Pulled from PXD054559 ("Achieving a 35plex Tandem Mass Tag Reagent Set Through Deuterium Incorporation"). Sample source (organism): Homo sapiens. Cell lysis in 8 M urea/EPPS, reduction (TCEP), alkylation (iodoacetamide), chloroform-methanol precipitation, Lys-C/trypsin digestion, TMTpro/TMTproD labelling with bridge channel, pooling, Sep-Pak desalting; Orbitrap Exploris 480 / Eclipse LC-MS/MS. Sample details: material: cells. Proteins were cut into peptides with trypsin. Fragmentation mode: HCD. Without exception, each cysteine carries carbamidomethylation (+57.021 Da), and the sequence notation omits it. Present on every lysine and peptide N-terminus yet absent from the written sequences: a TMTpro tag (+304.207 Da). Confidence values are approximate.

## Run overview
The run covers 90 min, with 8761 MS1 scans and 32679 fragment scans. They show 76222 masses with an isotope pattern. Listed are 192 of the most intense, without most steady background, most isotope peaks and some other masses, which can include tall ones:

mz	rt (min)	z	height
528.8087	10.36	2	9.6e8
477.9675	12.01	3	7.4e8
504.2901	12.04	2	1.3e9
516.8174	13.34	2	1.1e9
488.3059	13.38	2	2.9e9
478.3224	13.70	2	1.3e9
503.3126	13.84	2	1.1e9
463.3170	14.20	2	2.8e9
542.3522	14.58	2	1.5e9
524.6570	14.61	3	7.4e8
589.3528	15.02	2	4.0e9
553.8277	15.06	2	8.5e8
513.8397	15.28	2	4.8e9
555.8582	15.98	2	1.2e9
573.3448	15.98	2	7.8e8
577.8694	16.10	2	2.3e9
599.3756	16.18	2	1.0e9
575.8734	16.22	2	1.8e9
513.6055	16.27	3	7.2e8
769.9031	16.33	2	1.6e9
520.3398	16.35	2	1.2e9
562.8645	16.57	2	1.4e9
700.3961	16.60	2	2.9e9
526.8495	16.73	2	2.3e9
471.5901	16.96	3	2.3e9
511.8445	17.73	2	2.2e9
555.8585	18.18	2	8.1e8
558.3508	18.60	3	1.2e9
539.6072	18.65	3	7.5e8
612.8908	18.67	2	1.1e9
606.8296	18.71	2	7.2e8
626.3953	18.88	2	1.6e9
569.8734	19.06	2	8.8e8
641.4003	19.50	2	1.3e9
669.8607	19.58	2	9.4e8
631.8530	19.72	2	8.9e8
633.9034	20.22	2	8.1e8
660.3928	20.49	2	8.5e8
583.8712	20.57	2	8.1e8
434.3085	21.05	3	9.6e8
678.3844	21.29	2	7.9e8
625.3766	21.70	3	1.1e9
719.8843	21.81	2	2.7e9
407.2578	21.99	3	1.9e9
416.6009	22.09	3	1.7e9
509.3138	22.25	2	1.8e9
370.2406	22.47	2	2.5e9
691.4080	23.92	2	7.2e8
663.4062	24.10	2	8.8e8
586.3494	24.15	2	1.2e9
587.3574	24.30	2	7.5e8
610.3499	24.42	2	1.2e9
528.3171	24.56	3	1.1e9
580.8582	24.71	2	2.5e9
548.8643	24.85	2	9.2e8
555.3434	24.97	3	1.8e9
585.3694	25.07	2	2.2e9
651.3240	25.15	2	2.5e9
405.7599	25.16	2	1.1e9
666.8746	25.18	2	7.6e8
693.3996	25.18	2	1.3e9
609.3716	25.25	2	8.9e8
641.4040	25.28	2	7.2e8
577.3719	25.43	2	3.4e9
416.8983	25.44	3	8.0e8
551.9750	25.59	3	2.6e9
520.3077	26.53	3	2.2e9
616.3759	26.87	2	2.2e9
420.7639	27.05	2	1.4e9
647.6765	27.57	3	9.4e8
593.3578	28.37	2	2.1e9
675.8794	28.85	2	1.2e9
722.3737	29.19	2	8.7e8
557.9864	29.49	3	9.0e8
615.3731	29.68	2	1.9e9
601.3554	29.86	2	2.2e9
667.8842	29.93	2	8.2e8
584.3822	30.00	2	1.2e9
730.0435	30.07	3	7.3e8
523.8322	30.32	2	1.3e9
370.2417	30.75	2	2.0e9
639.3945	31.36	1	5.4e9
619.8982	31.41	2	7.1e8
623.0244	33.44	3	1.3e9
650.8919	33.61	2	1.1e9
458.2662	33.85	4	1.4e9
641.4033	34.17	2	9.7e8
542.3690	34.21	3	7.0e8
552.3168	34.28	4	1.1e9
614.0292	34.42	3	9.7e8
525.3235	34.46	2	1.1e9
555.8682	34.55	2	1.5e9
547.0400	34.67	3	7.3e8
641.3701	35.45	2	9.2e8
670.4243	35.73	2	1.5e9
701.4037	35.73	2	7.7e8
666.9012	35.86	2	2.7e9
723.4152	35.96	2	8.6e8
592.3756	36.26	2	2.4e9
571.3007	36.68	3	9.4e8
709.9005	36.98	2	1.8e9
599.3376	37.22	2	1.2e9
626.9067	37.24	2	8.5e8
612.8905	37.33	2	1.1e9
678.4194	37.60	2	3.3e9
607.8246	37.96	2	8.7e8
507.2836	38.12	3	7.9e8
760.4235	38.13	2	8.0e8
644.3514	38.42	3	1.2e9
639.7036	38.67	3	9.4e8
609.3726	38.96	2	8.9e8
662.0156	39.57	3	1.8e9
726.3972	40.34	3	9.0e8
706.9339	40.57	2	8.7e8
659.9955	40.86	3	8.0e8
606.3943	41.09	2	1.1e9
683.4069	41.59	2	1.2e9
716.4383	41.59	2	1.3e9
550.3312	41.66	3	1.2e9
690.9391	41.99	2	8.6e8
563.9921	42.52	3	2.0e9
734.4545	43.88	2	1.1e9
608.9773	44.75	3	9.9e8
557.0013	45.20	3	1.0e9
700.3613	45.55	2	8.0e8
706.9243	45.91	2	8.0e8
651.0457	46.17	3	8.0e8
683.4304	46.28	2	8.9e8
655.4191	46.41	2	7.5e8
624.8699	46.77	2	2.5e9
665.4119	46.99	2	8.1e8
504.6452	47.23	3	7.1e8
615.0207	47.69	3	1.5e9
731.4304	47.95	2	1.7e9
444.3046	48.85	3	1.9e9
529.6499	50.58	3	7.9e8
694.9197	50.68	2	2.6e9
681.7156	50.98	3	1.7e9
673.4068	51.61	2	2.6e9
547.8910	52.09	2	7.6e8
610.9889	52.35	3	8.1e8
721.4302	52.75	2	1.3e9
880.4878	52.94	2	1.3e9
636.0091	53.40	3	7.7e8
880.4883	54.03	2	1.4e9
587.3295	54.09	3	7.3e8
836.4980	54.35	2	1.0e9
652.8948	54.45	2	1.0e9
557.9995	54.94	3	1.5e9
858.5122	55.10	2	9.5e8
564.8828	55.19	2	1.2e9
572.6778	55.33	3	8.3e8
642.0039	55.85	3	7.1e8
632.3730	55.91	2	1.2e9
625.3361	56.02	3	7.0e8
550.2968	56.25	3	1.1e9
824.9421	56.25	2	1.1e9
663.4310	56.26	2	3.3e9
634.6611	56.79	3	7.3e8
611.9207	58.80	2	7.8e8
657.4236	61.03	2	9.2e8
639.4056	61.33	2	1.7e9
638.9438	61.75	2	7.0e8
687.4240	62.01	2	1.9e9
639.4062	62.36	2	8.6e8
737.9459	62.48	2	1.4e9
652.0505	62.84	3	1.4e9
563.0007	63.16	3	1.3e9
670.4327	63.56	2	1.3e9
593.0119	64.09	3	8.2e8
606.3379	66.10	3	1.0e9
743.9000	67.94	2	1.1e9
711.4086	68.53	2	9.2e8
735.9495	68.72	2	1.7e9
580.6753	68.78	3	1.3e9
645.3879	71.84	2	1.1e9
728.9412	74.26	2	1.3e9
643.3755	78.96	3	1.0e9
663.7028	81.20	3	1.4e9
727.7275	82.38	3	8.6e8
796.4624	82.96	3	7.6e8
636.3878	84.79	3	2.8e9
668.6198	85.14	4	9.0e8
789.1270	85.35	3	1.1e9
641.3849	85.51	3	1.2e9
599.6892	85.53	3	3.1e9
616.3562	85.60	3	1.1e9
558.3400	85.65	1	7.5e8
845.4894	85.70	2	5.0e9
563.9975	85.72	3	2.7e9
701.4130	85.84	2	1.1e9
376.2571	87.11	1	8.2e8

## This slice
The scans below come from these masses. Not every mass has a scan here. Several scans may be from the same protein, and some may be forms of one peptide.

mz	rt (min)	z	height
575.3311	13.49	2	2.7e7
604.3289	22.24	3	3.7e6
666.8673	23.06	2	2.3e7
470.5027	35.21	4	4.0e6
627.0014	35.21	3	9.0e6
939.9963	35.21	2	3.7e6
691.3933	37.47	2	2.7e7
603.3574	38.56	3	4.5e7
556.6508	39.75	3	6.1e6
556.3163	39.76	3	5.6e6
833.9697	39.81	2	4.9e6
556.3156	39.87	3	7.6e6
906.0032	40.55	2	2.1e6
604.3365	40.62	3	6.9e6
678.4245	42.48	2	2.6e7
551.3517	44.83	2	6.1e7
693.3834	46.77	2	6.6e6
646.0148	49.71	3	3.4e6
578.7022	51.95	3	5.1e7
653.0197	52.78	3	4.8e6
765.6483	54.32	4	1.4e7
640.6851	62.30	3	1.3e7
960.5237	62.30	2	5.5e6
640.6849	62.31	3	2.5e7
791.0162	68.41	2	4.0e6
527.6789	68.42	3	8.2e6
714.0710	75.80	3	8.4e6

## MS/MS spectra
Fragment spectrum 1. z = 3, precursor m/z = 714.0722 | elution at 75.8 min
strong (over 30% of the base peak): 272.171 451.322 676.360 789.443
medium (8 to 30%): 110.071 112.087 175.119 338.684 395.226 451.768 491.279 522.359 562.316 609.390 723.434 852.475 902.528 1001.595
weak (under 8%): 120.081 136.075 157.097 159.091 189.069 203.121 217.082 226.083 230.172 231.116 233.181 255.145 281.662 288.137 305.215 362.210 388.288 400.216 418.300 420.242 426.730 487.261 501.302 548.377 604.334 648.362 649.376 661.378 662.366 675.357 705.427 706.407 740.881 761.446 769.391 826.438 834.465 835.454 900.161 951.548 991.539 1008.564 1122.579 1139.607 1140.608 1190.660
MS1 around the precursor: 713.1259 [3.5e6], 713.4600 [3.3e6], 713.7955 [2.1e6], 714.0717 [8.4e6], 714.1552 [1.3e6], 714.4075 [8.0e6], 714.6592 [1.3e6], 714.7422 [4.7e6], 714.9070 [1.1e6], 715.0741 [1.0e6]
Rank 1: DAANILVMGVENSAK (confident)
Peaks accounted for: 451.322: y(1) +K | 522.359: y(2) +A | 609.390: y(3) +S | 723.434: y(4) +N | 852.475: y(5) +E | 951.548: y(6) +V | 1008.564: y(7) +G | 1139.607: y(8) +M | 420.242: b(1) +D | 491.279: b(2) +A | 562.316: b(3) +A | 676.360: b(4) +N | 789.443: b(5) +I | 902.528: b(6) +L | 1001.595: b(7) +V | 705.427: y(4)-18 | 706.407: y(4)-17 | 834.465: y(5)-18 | 835.454: y(5)-17 | 991.539: y(7)-17 | 1122.579: y(8)-17 | 648.362: a(4) | 761.446: a(5) | 157.097: int. GV | 189.069: int. MG | 203.121: int. VM-28 | 231.116: int. VM | 288.137: int. VMG | 305.215: cleaved tag | 1140.608: y(8)+i

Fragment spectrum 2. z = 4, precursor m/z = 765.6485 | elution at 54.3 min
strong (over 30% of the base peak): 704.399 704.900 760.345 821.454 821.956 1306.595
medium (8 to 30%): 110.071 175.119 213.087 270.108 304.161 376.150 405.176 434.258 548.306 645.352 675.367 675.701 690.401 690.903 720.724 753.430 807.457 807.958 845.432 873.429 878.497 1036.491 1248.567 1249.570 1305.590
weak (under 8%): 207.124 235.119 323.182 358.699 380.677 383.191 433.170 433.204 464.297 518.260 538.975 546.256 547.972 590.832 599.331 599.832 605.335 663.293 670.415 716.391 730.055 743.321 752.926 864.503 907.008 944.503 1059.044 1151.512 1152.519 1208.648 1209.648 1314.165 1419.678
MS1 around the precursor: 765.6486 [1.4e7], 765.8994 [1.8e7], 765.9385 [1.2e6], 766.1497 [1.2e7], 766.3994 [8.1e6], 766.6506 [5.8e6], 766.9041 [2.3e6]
Rank 1: EPNAEVPRPIPHIGPDYIPTEEER (confident)
Peaks accounted for: 175.119: y(1) +R | 304.161: y(2) +E | 433.204: y(3) +E | 663.293: y(5) +TE | 760.345: y(6) +P | 380.677: y(6)^2 | 873.429: y(7) +I | 1036.491: y(8) +Y | 1151.512: y(9) +D | 1248.567: y(10) +P | 1305.590: y(11) +G | 434.258: b(1) +E | 645.352: b(3) +PN | 716.391: b(4) +A | 845.432: b(5) +E | 944.503: b(6) +V | 599.331: b(8)^2 +PR | 704.399: b(10)^2 +PI | 752.926: b(11)^2 +P | 821.454: b(12)^2 +H | 547.972: b(12)^3 | 675.367: b(16)^3 | 743.321: y(6)-17 | 207.124: int. PH-28 | 213.087: int. PD | 235.119: int. PH | 270.108: int. GPD | 376.150: int. PDY | 383.191: int. IGPD | 433.170: int. GPDY | 464.297: int. PRPI | 110.071: Imm-H | 599.832: b(8)^2+i | 704.900: b(10)^2+i | 753.430: b(11)^2+i | 821.956: b(12)^2+i | 1152.519: y(9)+i | 1249.570: y(10)+i | 1306.595: y(11)+i

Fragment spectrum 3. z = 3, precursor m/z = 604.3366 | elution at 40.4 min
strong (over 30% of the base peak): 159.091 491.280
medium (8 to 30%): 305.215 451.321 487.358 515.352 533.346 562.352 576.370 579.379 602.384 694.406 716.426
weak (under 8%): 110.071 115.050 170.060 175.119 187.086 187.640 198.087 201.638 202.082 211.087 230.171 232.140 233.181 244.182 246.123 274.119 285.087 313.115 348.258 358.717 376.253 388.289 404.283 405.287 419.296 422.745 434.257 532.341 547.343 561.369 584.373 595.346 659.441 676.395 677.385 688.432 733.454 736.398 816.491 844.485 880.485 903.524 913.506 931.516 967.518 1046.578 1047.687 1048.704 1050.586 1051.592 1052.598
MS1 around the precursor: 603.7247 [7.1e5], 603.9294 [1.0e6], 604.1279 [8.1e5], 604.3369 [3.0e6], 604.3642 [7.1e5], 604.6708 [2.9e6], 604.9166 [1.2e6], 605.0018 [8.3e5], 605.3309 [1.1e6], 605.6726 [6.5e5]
Rank 1: PISNQSWDQK (confident)
Peaks accounted for: 451.321: y(1) +K | 579.379: y(2) +Q | 694.406: y(3) +D | 880.485: y(4) +W | 967.518: y(5) +S | 515.352: b(2) +PI | 602.384: b(3) +S | 716.426: b(4) +N | 844.485: b(5) +Q | 931.516: b(6) +S | 561.369: y(2)-18 | 562.352: y(2)-17 | 676.395: y(3)-18 | 677.385: y(3)-17 | 584.373: b(3)-18 | 913.506: b(6)-18 | 487.358: a(2) | 688.432: a(4) | 816.491: a(5) | 903.524: a(6) | 159.091: Imm-W | 305.215: cleaved tag

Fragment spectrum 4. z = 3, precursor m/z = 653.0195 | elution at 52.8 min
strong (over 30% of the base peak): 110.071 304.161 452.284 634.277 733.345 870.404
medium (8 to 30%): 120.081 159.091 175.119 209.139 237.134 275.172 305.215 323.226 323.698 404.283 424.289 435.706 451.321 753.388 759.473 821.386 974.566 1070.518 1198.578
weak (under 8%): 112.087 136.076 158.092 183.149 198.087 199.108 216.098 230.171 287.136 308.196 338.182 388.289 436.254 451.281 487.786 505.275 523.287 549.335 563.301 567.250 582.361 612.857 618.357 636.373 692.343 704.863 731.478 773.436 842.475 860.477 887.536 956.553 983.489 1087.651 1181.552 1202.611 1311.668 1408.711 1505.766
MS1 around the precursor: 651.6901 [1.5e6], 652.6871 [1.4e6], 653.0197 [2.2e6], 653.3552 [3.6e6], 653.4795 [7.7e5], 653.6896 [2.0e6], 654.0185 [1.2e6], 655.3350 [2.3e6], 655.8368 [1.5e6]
Rank 1: FPPIQSIHVSQDER (confident)
Peaks accounted for: 175.119: y(1) +R | 304.161: y(2) +E | 634.277: y(5) +SQD | 733.345: y(6) +V | 870.404: y(7) +H | 435.706: y(7)^2 | 983.489: y(8) +I | 1070.518: y(9) +S | 1198.578: y(10) +Q | 1311.668: y(11) +I | 1408.711: y(12) +P | 704.863: y(12)^2 | 1505.766: y(13) +P | 753.388: y(13)^2 | 452.284: b(1) +F | 549.335: b(2) +P | 759.473: b(4) +PI | 887.536: b(5) +Q | 974.566: b(6) +S | 1087.651: b(7) +I | 612.857: b(8)^2 +H | 158.092: y(1)-17 | 287.136: y(2)-17 | 1181.552: y(10)-17 | 956.553: b(6)-18 | 424.289: a(1) | 731.478: a(4) | 198.087: int. QS-18 | 209.139: int. HV-28 | 216.098: int. QS | 237.134: int. HV | 308.196: int. PPI | 338.182: int. SIH | 436.254: int. PPIQ | 523.287: int. PPIQS | 636.373: int. PPIQSI | 110.071: Imm-H | 112.087: Imm-R-17 | 120.081: Imm-F | 305.215: cleaved tag

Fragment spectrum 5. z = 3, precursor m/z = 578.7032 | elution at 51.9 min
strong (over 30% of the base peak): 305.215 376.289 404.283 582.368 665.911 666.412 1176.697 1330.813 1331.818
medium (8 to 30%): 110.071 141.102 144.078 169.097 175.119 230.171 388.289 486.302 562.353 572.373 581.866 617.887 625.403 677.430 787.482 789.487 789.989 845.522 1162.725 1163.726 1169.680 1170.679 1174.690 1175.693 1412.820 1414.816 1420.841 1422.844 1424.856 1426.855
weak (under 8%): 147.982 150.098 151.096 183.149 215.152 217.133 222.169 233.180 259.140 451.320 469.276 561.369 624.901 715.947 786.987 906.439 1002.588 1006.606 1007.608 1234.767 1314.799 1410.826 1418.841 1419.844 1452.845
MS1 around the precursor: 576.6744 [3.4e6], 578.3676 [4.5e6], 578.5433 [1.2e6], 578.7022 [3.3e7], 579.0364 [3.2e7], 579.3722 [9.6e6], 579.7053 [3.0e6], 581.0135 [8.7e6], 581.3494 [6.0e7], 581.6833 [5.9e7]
Rank 1: VPAPFKPITR (fairly confident)
Peaks accounted for: 175.119: y(1) +R | 486.302: y(4) +PIT | 1162.725: y(7) +PFK | 581.866: y(7)^2 | 1330.813: y(9) +PA | 665.911: y(9)^2 | 404.283: b(1) +V | 572.373: b(3) +PA | 624.901: b(6)^2 +PFK | 259.140: y(2)-17 | 469.276: y(4)-17 | 376.289: a(1) | 677.430: int. PFK | 845.522: int. PAPFK | 305.215: cleaved tag

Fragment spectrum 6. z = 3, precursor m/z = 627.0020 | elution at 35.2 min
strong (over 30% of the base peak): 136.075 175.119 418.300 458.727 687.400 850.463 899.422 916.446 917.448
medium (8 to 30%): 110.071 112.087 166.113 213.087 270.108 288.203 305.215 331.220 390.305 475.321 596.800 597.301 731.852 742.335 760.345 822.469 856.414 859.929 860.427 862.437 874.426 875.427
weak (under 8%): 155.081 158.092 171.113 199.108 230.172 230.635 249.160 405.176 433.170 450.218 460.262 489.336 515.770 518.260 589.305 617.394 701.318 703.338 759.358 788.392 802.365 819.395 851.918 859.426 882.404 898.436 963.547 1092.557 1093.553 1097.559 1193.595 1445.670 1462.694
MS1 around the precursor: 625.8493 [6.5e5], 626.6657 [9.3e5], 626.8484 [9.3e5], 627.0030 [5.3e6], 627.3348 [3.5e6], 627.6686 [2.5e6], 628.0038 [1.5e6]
Rank 1: IGPDYIPTEEERR (confident)
Peaks accounted for: 175.119: y(1) +R | 331.220: y(2) +R | 166.113: y(2)^2 | 460.262: y(3) +E | 230.635: y(3)^2 | 589.305: y(4) +E | 819.395: y(6) +TE | 916.446: y(7) +P | 458.727: y(7)^2 | 596.800: y(9)^2 +YI | 418.300: b(1) +I | 475.321: b(2) +G | 687.400: b(4) +PD | 850.463: b(5) +Y | 963.547: b(6) +I | 158.092: y(1)-17 | 701.318: y(5)-17 | 802.365: y(6)-17 | 898.436: y(7)-18 | 899.422: y(7)-17 | 450.218: y(7)-17^2 | 390.305: a(1) | 822.469: a(5) | 155.081: int. GP | 171.113: int. PT-28 | 199.108: int. PT | 213.087: int. PD | 270.108: int. GPD | 433.170: int. GPDY | 742.335: int. PTEEER | 112.087: Imm-R-17 | 136.075: Imm-Y | 305.215: cleaved tag | 917.448: y(7)+i

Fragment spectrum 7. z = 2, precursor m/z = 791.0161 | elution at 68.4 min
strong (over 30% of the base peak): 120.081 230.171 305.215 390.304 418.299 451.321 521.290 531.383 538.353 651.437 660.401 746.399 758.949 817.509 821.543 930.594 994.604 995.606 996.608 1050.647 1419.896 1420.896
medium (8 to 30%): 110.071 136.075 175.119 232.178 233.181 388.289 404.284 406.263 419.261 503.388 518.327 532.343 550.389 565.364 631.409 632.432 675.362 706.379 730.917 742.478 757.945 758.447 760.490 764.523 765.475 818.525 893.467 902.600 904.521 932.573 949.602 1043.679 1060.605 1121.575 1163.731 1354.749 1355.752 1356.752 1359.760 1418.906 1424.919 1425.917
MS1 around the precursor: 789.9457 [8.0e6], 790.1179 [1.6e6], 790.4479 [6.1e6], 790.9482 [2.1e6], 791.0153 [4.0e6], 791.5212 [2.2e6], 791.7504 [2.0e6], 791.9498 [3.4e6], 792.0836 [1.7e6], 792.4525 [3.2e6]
Rank 1: LITQGLISK (confident)
Peaks accounted for: 451.321: y(1) +K | 538.353: y(2) +S | 651.437: y(3) +I | 764.523: y(4) +L | 821.543: y(5) +G | 949.602: y(6) +Q | 1050.647: y(7) +T | 1163.731: y(8) +I | 418.299: b(1) +L | 531.383: b(2) +I | 632.432: b(3) +T | 760.490: b(4) +Q | 817.509: b(5) +G | 930.594: b(6) +L | 1043.679: b(7) +I | 932.573: y(6)-17 | 742.478: b(4)-18 | 390.304: a(1) | 503.388: a(2) | 902.600: a(6) | 305.215: cleaved tag

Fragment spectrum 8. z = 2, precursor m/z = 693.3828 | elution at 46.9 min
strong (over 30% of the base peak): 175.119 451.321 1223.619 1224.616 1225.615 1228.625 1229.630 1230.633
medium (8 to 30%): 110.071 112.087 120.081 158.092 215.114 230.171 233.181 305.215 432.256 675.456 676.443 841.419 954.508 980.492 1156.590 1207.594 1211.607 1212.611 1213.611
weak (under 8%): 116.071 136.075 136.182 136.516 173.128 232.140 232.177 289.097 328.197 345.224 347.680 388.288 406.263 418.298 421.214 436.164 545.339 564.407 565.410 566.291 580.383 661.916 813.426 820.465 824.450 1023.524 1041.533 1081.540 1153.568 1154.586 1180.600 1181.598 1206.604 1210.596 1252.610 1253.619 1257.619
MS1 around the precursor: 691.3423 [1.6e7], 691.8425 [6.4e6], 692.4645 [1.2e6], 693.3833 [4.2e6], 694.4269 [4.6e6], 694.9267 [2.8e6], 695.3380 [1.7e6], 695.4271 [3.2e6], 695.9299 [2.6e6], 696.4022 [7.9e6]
Rank 1: TCQFLSIGR (confident)
Peaks accounted for: 175.119: y(1) +R | 232.140: y(2) +G | 345.224: y(3) +I | 432.256: y(4) +S | 545.339: y(5) +L | 820.465: y(7) +QF | 980.492: y(8) +C | 406.263: b(1) +T | 566.291: b(2) +C | 841.419: b(4) +QF | 954.508: b(5) +L | 1041.533: b(6) +S | 158.092: y(1)-17 | 215.114: y(2)-17 | 328.197: y(3)-17 | 1023.524: b(6)-18 | 813.426: a(4) | 112.087: Imm-R-17 | 120.081: Imm-F | 305.215: cleaved tag

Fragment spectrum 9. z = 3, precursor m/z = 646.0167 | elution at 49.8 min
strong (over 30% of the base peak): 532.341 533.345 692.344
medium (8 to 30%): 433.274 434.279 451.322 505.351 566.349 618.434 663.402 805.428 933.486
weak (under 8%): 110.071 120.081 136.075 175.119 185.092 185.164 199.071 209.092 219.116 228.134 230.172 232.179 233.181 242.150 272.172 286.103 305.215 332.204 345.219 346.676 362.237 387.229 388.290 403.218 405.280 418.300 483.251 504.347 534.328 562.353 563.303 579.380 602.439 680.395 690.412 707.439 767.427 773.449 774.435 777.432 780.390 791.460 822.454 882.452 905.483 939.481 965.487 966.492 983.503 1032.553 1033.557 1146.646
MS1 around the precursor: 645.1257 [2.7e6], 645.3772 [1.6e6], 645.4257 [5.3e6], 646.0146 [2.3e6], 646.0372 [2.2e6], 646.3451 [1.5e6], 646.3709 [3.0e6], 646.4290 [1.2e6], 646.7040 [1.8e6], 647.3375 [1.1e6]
Rank 1: LDFSDTM[Oxidation]VQQK (fairly confident)
Peaks accounted for: 451.322: y(1) +K | 579.380: y(2) +Q | 707.439: y(3) +Q | 418.300: b(1) +L | 680.395: b(3) +DF | 767.427: b(4) +S | 882.452: b(5) +D | 983.503: b(6) +T | 562.353: y(2)-17 | 690.412: y(3)-17 | 965.487: b(6)-18 | 120.081: Imm-F | 305.215: cleaved tag | 966.492: b(6)-18+i

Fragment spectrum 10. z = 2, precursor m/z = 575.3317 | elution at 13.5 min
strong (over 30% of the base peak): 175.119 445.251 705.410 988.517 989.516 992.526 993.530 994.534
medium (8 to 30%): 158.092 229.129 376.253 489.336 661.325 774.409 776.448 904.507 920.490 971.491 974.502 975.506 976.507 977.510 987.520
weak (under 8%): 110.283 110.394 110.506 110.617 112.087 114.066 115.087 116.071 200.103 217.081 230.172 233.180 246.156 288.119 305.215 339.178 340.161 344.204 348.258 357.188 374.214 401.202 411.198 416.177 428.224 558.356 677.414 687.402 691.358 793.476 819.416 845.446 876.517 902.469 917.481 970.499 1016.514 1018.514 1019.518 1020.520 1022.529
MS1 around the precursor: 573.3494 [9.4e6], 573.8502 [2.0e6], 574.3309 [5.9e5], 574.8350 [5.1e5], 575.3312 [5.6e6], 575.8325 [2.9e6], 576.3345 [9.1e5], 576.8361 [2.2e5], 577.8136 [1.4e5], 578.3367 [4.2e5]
Rank 1: ALSEAQAR (confident)
Peaks accounted for: 175.119: y(1) +R | 246.156: y(2) +A | 374.214: y(3) +Q | 445.251: y(4) +A | 661.325: y(6) +SE | 774.409: y(7) +L | 376.253: b(1) +A | 489.336: b(2) +L | 705.410: b(4) +SE | 776.448: b(5) +A | 904.507: b(6) +Q | 158.092: y(1)-17 | 229.129: y(2)-17 | 357.188: y(3)-17 | 428.224: y(4)-17 | 558.356: b(3)-18 | 687.402: b(4)-18 | 348.258: a(1) | 677.414: a(4) | 288.119: int. SEA | 401.202: int. LSEA | 416.177: int. SEAQ | 112.087: Imm-R-17 | 305.215: cleaved tag

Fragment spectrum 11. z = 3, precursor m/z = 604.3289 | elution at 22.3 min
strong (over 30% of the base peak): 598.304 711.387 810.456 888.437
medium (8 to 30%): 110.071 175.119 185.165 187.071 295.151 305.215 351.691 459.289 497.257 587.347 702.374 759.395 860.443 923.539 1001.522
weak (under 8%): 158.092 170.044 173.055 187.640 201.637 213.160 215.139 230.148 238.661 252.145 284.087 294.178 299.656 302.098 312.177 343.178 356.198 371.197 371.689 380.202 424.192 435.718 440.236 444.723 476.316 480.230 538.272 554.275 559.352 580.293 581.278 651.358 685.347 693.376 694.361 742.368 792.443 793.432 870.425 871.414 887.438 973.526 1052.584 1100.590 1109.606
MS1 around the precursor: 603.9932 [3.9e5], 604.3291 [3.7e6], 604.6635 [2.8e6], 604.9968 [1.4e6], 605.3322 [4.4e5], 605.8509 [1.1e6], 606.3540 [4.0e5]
Rank 1: PGQDGEIVITGQHR (confident)
Peaks accounted for: 175.119: y(1) +R | 312.177: y(2) +H | 440.236: y(3) +Q | 497.257: y(4) +G | 598.304: y(5) +T | 299.656: y(5)^2 | 711.387: y(6) +I | 356.198: y(6)^2 | 810.456: y(7) +V | 923.539: y(8) +I | 1052.584: y(9) +E | 1109.606: y(10) +G | 459.289: b(2) +PG | 587.347: b(3) +Q | 702.374: b(4) +D | 759.395: b(5) +G | 888.437: b(6) +E | 1001.522: b(7) +I | 1100.590: b(8) +V | 158.092: y(1)-17 | 295.151: y(2)-17 | 480.230: y(4)-17 | 580.293: y(5)-18 | 581.278: y(5)-17 | 693.376: y(6)-18 | 694.361: y(6)-17 | 792.443: y(7)-18 | 793.432: y(7)-17 | 685.347: b(4)-17 | 742.368: b(5)-17 | 870.425: b(6)-18 | 871.414: b(6)-17 | 559.352: a(3) | 860.443: a(6) | 973.526: a(7) | 173.055: int. DG | 185.165: int. IV-28 | 187.071: int. GE | 213.160: int. IV | 215.139: int. IT | 284.087: int. DGE-18 | 302.098: int. DGE | 424.192: int. TGQH | 110.071: Imm-H | 305.215: cleaved tag

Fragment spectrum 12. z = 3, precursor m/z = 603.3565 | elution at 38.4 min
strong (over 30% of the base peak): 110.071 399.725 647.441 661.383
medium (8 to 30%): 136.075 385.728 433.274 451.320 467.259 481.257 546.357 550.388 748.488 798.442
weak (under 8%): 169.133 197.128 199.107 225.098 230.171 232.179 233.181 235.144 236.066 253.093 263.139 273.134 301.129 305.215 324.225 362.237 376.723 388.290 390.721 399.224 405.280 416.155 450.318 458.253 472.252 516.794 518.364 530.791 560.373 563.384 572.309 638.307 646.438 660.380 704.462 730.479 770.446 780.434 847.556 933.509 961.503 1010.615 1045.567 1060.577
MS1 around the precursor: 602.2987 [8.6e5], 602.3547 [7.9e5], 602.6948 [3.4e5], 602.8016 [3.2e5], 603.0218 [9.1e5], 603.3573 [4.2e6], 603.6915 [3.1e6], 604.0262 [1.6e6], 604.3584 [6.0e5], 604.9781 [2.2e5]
Rank 1: GAIDHYVTPVK (confident)
Peaks accounted for: 451.320: y(1) +K | 550.388: y(2) +V | 647.441: y(3) +P | 324.225: y(3)^2 | 748.488: y(4) +T | 847.556: y(5) +V | 1010.615: y(6) +Y | 362.237: b(1) +G | 433.274: b(2) +A | 546.357: b(3) +I | 661.383: b(4) +D | 798.442: b(5) +H | 399.725: b(5)^2 | 961.503: b(6) +Y | 481.257: b(6)^2 | 1060.577: b(7) +V | 530.791: b(7)^2 | 730.479: y(4)-18 | 780.434: b(5)-18 | 390.721: b(5)-18^2 | 472.252: b(6)-18^2 | 572.309: b(8)-18^2 | 405.280: a(2) | 518.364: a(3) | 770.446: a(5) | 933.509: a(6) | 169.133: int. PV-28 | 197.128: int. PV | 199.107: int. TP | 225.098: int. DH-28 | 235.144: int. YV-28 | 253.093: int. DH | 263.139: int. YV | 273.134: int. HY-28 | 301.129: int. HY | 416.155: int. DHY | 110.071: Imm-H | 136.075: Imm-Y | 305.215: cleaved tag

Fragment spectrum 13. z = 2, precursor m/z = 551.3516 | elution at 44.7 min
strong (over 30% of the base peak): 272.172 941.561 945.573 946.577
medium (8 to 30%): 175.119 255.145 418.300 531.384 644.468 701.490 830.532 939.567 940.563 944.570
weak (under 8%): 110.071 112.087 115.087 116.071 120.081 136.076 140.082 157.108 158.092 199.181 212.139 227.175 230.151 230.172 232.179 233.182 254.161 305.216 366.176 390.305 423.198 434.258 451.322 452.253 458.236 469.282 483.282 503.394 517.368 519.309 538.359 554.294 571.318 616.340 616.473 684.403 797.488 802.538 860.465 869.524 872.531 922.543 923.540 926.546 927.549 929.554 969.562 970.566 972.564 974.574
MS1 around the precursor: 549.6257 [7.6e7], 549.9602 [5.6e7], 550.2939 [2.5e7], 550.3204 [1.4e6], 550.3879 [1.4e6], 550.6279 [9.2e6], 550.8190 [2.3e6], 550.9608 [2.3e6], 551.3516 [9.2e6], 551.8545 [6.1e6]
Rank 1: LLIGEPR (confident)
Peaks accounted for: 175.119: y(1) +R | 272.172: y(2) +P | 458.236: y(4) +GE | 571.318: y(5) +I | 684.403: y(6) +L | 418.300: b(1) +L | 531.384: b(2) +L | 644.468: b(3) +I | 701.490: b(4) +G | 830.532: b(5) +E | 157.108: y(1)-18 | 158.092: y(1)-17 | 254.161: y(2)-18 | 255.145: y(2)-17 | 554.294: y(5)-17 | 390.305: a(1) | 503.394: a(2) | 616.473: a(3) | 802.538: a(5) | 199.181: int. LI-28 | 227.175: int. LI | 112.087: Imm-R-17 | 305.216: cleaved tag

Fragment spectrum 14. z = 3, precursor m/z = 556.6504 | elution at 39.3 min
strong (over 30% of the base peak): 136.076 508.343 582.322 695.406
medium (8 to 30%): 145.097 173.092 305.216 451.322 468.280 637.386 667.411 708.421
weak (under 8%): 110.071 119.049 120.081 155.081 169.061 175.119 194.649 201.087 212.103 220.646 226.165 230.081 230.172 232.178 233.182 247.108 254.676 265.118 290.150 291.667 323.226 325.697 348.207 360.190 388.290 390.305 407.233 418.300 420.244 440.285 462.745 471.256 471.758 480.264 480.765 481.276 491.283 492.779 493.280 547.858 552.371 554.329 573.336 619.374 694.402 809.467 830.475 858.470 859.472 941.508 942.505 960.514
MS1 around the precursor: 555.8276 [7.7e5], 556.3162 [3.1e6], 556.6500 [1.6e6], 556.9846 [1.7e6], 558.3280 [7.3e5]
Rank 1: YNLYTAEGK at M+1 (confident)
Peaks accounted for: 451.322: y(1) +K | 226.165: y(1)^2 | 508.343: y(2) +G | 254.676: y(2)^2 | 637.386: y(3) +E | 708.421: y(4) +A | 809.467: y(5) +T | 468.280: b(1) +Y | 582.322: b(2) +N | 695.406: b(3) +L | 858.470: b(4) +Y | 619.374: y(3)-18 | 941.508: b(5)-18 | 440.285: a(1) | 554.329: a(2) | 667.411: a(3) | 830.475: a(4) | 145.097: int. TA-28 | 155.081: int. TA-18 | 173.092: int. TA | 201.087: int. AE | 247.108: int. YT-18 | 265.118: int. YT | 136.076: Imm-Y | 305.216: cleaved tag | 859.472: b(4)+i | 942.505: b(5)-18+i

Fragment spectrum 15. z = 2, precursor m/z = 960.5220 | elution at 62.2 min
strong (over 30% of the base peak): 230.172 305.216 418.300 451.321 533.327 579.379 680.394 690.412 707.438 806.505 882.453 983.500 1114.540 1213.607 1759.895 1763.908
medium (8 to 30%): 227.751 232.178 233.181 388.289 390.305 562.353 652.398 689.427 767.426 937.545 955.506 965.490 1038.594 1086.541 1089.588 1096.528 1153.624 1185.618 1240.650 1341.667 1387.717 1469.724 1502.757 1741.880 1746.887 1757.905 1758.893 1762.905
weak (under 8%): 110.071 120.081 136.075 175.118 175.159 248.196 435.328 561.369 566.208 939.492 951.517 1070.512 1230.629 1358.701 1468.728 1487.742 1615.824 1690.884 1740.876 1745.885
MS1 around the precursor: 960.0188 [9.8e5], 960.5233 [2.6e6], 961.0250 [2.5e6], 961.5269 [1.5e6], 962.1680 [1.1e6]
Compared with scan 9, this peptide measures about 16.00 Da lighter. Recurring here: that scan's b(1), b(3), b(4), b(5), b(6), y(1), y(2) and y(3).
Rank 1: LDFSDTMVQQK (confident)
Peaks accounted for: 451.321: y(1) +K | 579.379: y(2) +Q | 707.438: y(3) +Q | 806.505: y(4) +V | 937.545: y(5) +M | 1038.594: y(6) +T | 1153.624: y(7) +D | 1240.650: y(8) +S | 1387.717: y(9) +F | 1502.757: y(10) +D | 418.300: b(1) +L | 533.327: b(2) +D | 680.394: b(3) +F | 767.426: b(4) +S | 882.453: b(5) +D | 983.500: b(6) +T | 1114.540: b(7) +M | 1213.607: b(8) +V | 1341.667: b(9) +Q | 1469.724: b(10) +Q | 561.369: y(2)-18 | 562.353: y(2)-17 | 689.427: y(3)-18 | 690.412: y(3)-17 | 965.490: b(6)-18 | 1096.528: b(7)-18 | 390.305: a(1) | 652.398: a(3) | 955.506: a(6) | 1086.541: a(7) | 1185.618: a(8) | 951.517: p-18^2 | 120.081: Imm-F | 305.216: cleaved tag

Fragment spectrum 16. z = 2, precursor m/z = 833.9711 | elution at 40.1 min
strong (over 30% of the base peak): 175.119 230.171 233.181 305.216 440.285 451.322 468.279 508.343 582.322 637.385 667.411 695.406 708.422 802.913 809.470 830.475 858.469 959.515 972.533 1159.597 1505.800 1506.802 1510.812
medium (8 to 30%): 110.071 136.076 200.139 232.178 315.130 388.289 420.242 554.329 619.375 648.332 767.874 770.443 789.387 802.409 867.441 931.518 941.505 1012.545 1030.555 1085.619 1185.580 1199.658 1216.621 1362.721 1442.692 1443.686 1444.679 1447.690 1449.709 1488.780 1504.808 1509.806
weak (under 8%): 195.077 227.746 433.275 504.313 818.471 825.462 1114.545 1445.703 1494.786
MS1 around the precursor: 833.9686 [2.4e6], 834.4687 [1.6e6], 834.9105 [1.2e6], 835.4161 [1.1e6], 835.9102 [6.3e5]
Rank 1: YNLYTAEGK (confident)
Peaks accounted for: 451.322: y(1) +K | 508.343: y(2) +G | 637.385: y(3) +E | 708.422: y(4) +A | 809.470: y(5) +T | 972.533: y(6) +Y | 1085.619: y(7) +L | 1199.658: y(8) +N | 468.279: b(1) +Y | 582.322: b(2) +N | 695.406: b(3) +L | 858.469: b(4) +Y | 959.515: b(5) +T | 1030.555: b(6) +A | 1159.597: b(7) +E | 1216.621: b(8) +G | 619.375: y(3)-18 | 941.505: b(5)-18 | 1012.545: b(6)-18 | 440.285: a(1) | 554.329: a(2) | 667.411: a(3) | 830.475: a(4) | 931.518: a(5) | 825.462: p-17^2 | 136.076: Imm-Y | 305.216: cleaved tag

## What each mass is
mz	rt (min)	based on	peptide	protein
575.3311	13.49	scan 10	ALSEAQAR	PKN2
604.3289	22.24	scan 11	PGQDGEIVITGQHR	ASCC1
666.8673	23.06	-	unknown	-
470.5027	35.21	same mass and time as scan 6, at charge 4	IGPDYIPTEEERR	OCIAD1
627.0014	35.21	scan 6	IGPDYIPTEEERR	OCIAD1
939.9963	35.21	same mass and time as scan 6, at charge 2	IGPDYIPTEEERR	OCIAD1
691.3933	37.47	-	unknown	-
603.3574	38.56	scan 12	GAIDHYVTPVK	MRPL16
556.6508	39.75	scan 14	YNLYTAEGK at M+1	ASCC1
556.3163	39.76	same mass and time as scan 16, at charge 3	YNLYTAEGK	ASCC1
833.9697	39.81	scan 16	YNLYTAEGK	ASCC1
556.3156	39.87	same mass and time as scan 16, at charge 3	YNLYTAEGK	ASCC1
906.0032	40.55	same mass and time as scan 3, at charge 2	PISNQSWDQK	PKN2
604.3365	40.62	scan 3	PISNQSWDQK	PKN2
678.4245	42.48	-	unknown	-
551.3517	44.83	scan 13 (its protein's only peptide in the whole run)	LLIGEPR	CSTF2T (rests on one peptide)
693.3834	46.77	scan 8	TCQFLSIGR	RMND1
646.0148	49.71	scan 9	LDFSDTM[Oxidation]VQQK	PKN2
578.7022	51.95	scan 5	VPAPFKPITR	MRPL16
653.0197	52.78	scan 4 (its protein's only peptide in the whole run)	FPPIQSIHVSQDER	CLCN7 (rests on one peptide)
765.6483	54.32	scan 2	EPNAEVPRPIPHIGPDYIPTEEER	OCIAD1
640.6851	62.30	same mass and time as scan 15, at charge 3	LDFSDTMVQQK	PKN2
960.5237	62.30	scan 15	LDFSDTMVQQK	PKN2
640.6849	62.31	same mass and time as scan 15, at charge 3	LDFSDTMVQQK	PKN2
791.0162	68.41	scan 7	LITQGLISK	OCIAD1
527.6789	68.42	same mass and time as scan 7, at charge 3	LITQGLISK	OCIAD1
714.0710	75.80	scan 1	DAANILVMGVENSAK	RMND1

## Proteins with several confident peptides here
- Scans 1 and 8: 2 peptides of Required for meiotic nuclear division protein 1 homolog (RMND1, Q9NWS8). These scans cover residues 205-219 and 389-397 of its 449 residues.
- Scans 2, 6 and 7: 3 peptides of OCIA domain-containing protein 1 (OCIAD1, Q9NX40). These scans cover residues 9-33 and 56-64 of its 245 residues.
- Scans 3, 9, 10 and 15: 3 peptides of Serine/threonine-protein kinase N2 (PKN2, Q16513). These scans cover residues 34-44, 253-260 and 411-420 of its 984 residues.
- Scans 5 and 12: 2 peptides of Large ribosomal subunit protein uL16m (MRPL16, Q9NX20). These scans cover residues 124-133 and 145-155 of its 251 residues.
- Scans 11, 14 and 16: 2 peptides of Activating signal cointegrator 1 complex subunit 1 (ASCC1, Q8N9N2). These scans cover residues 125-138 and 323-331 of its 400 residues.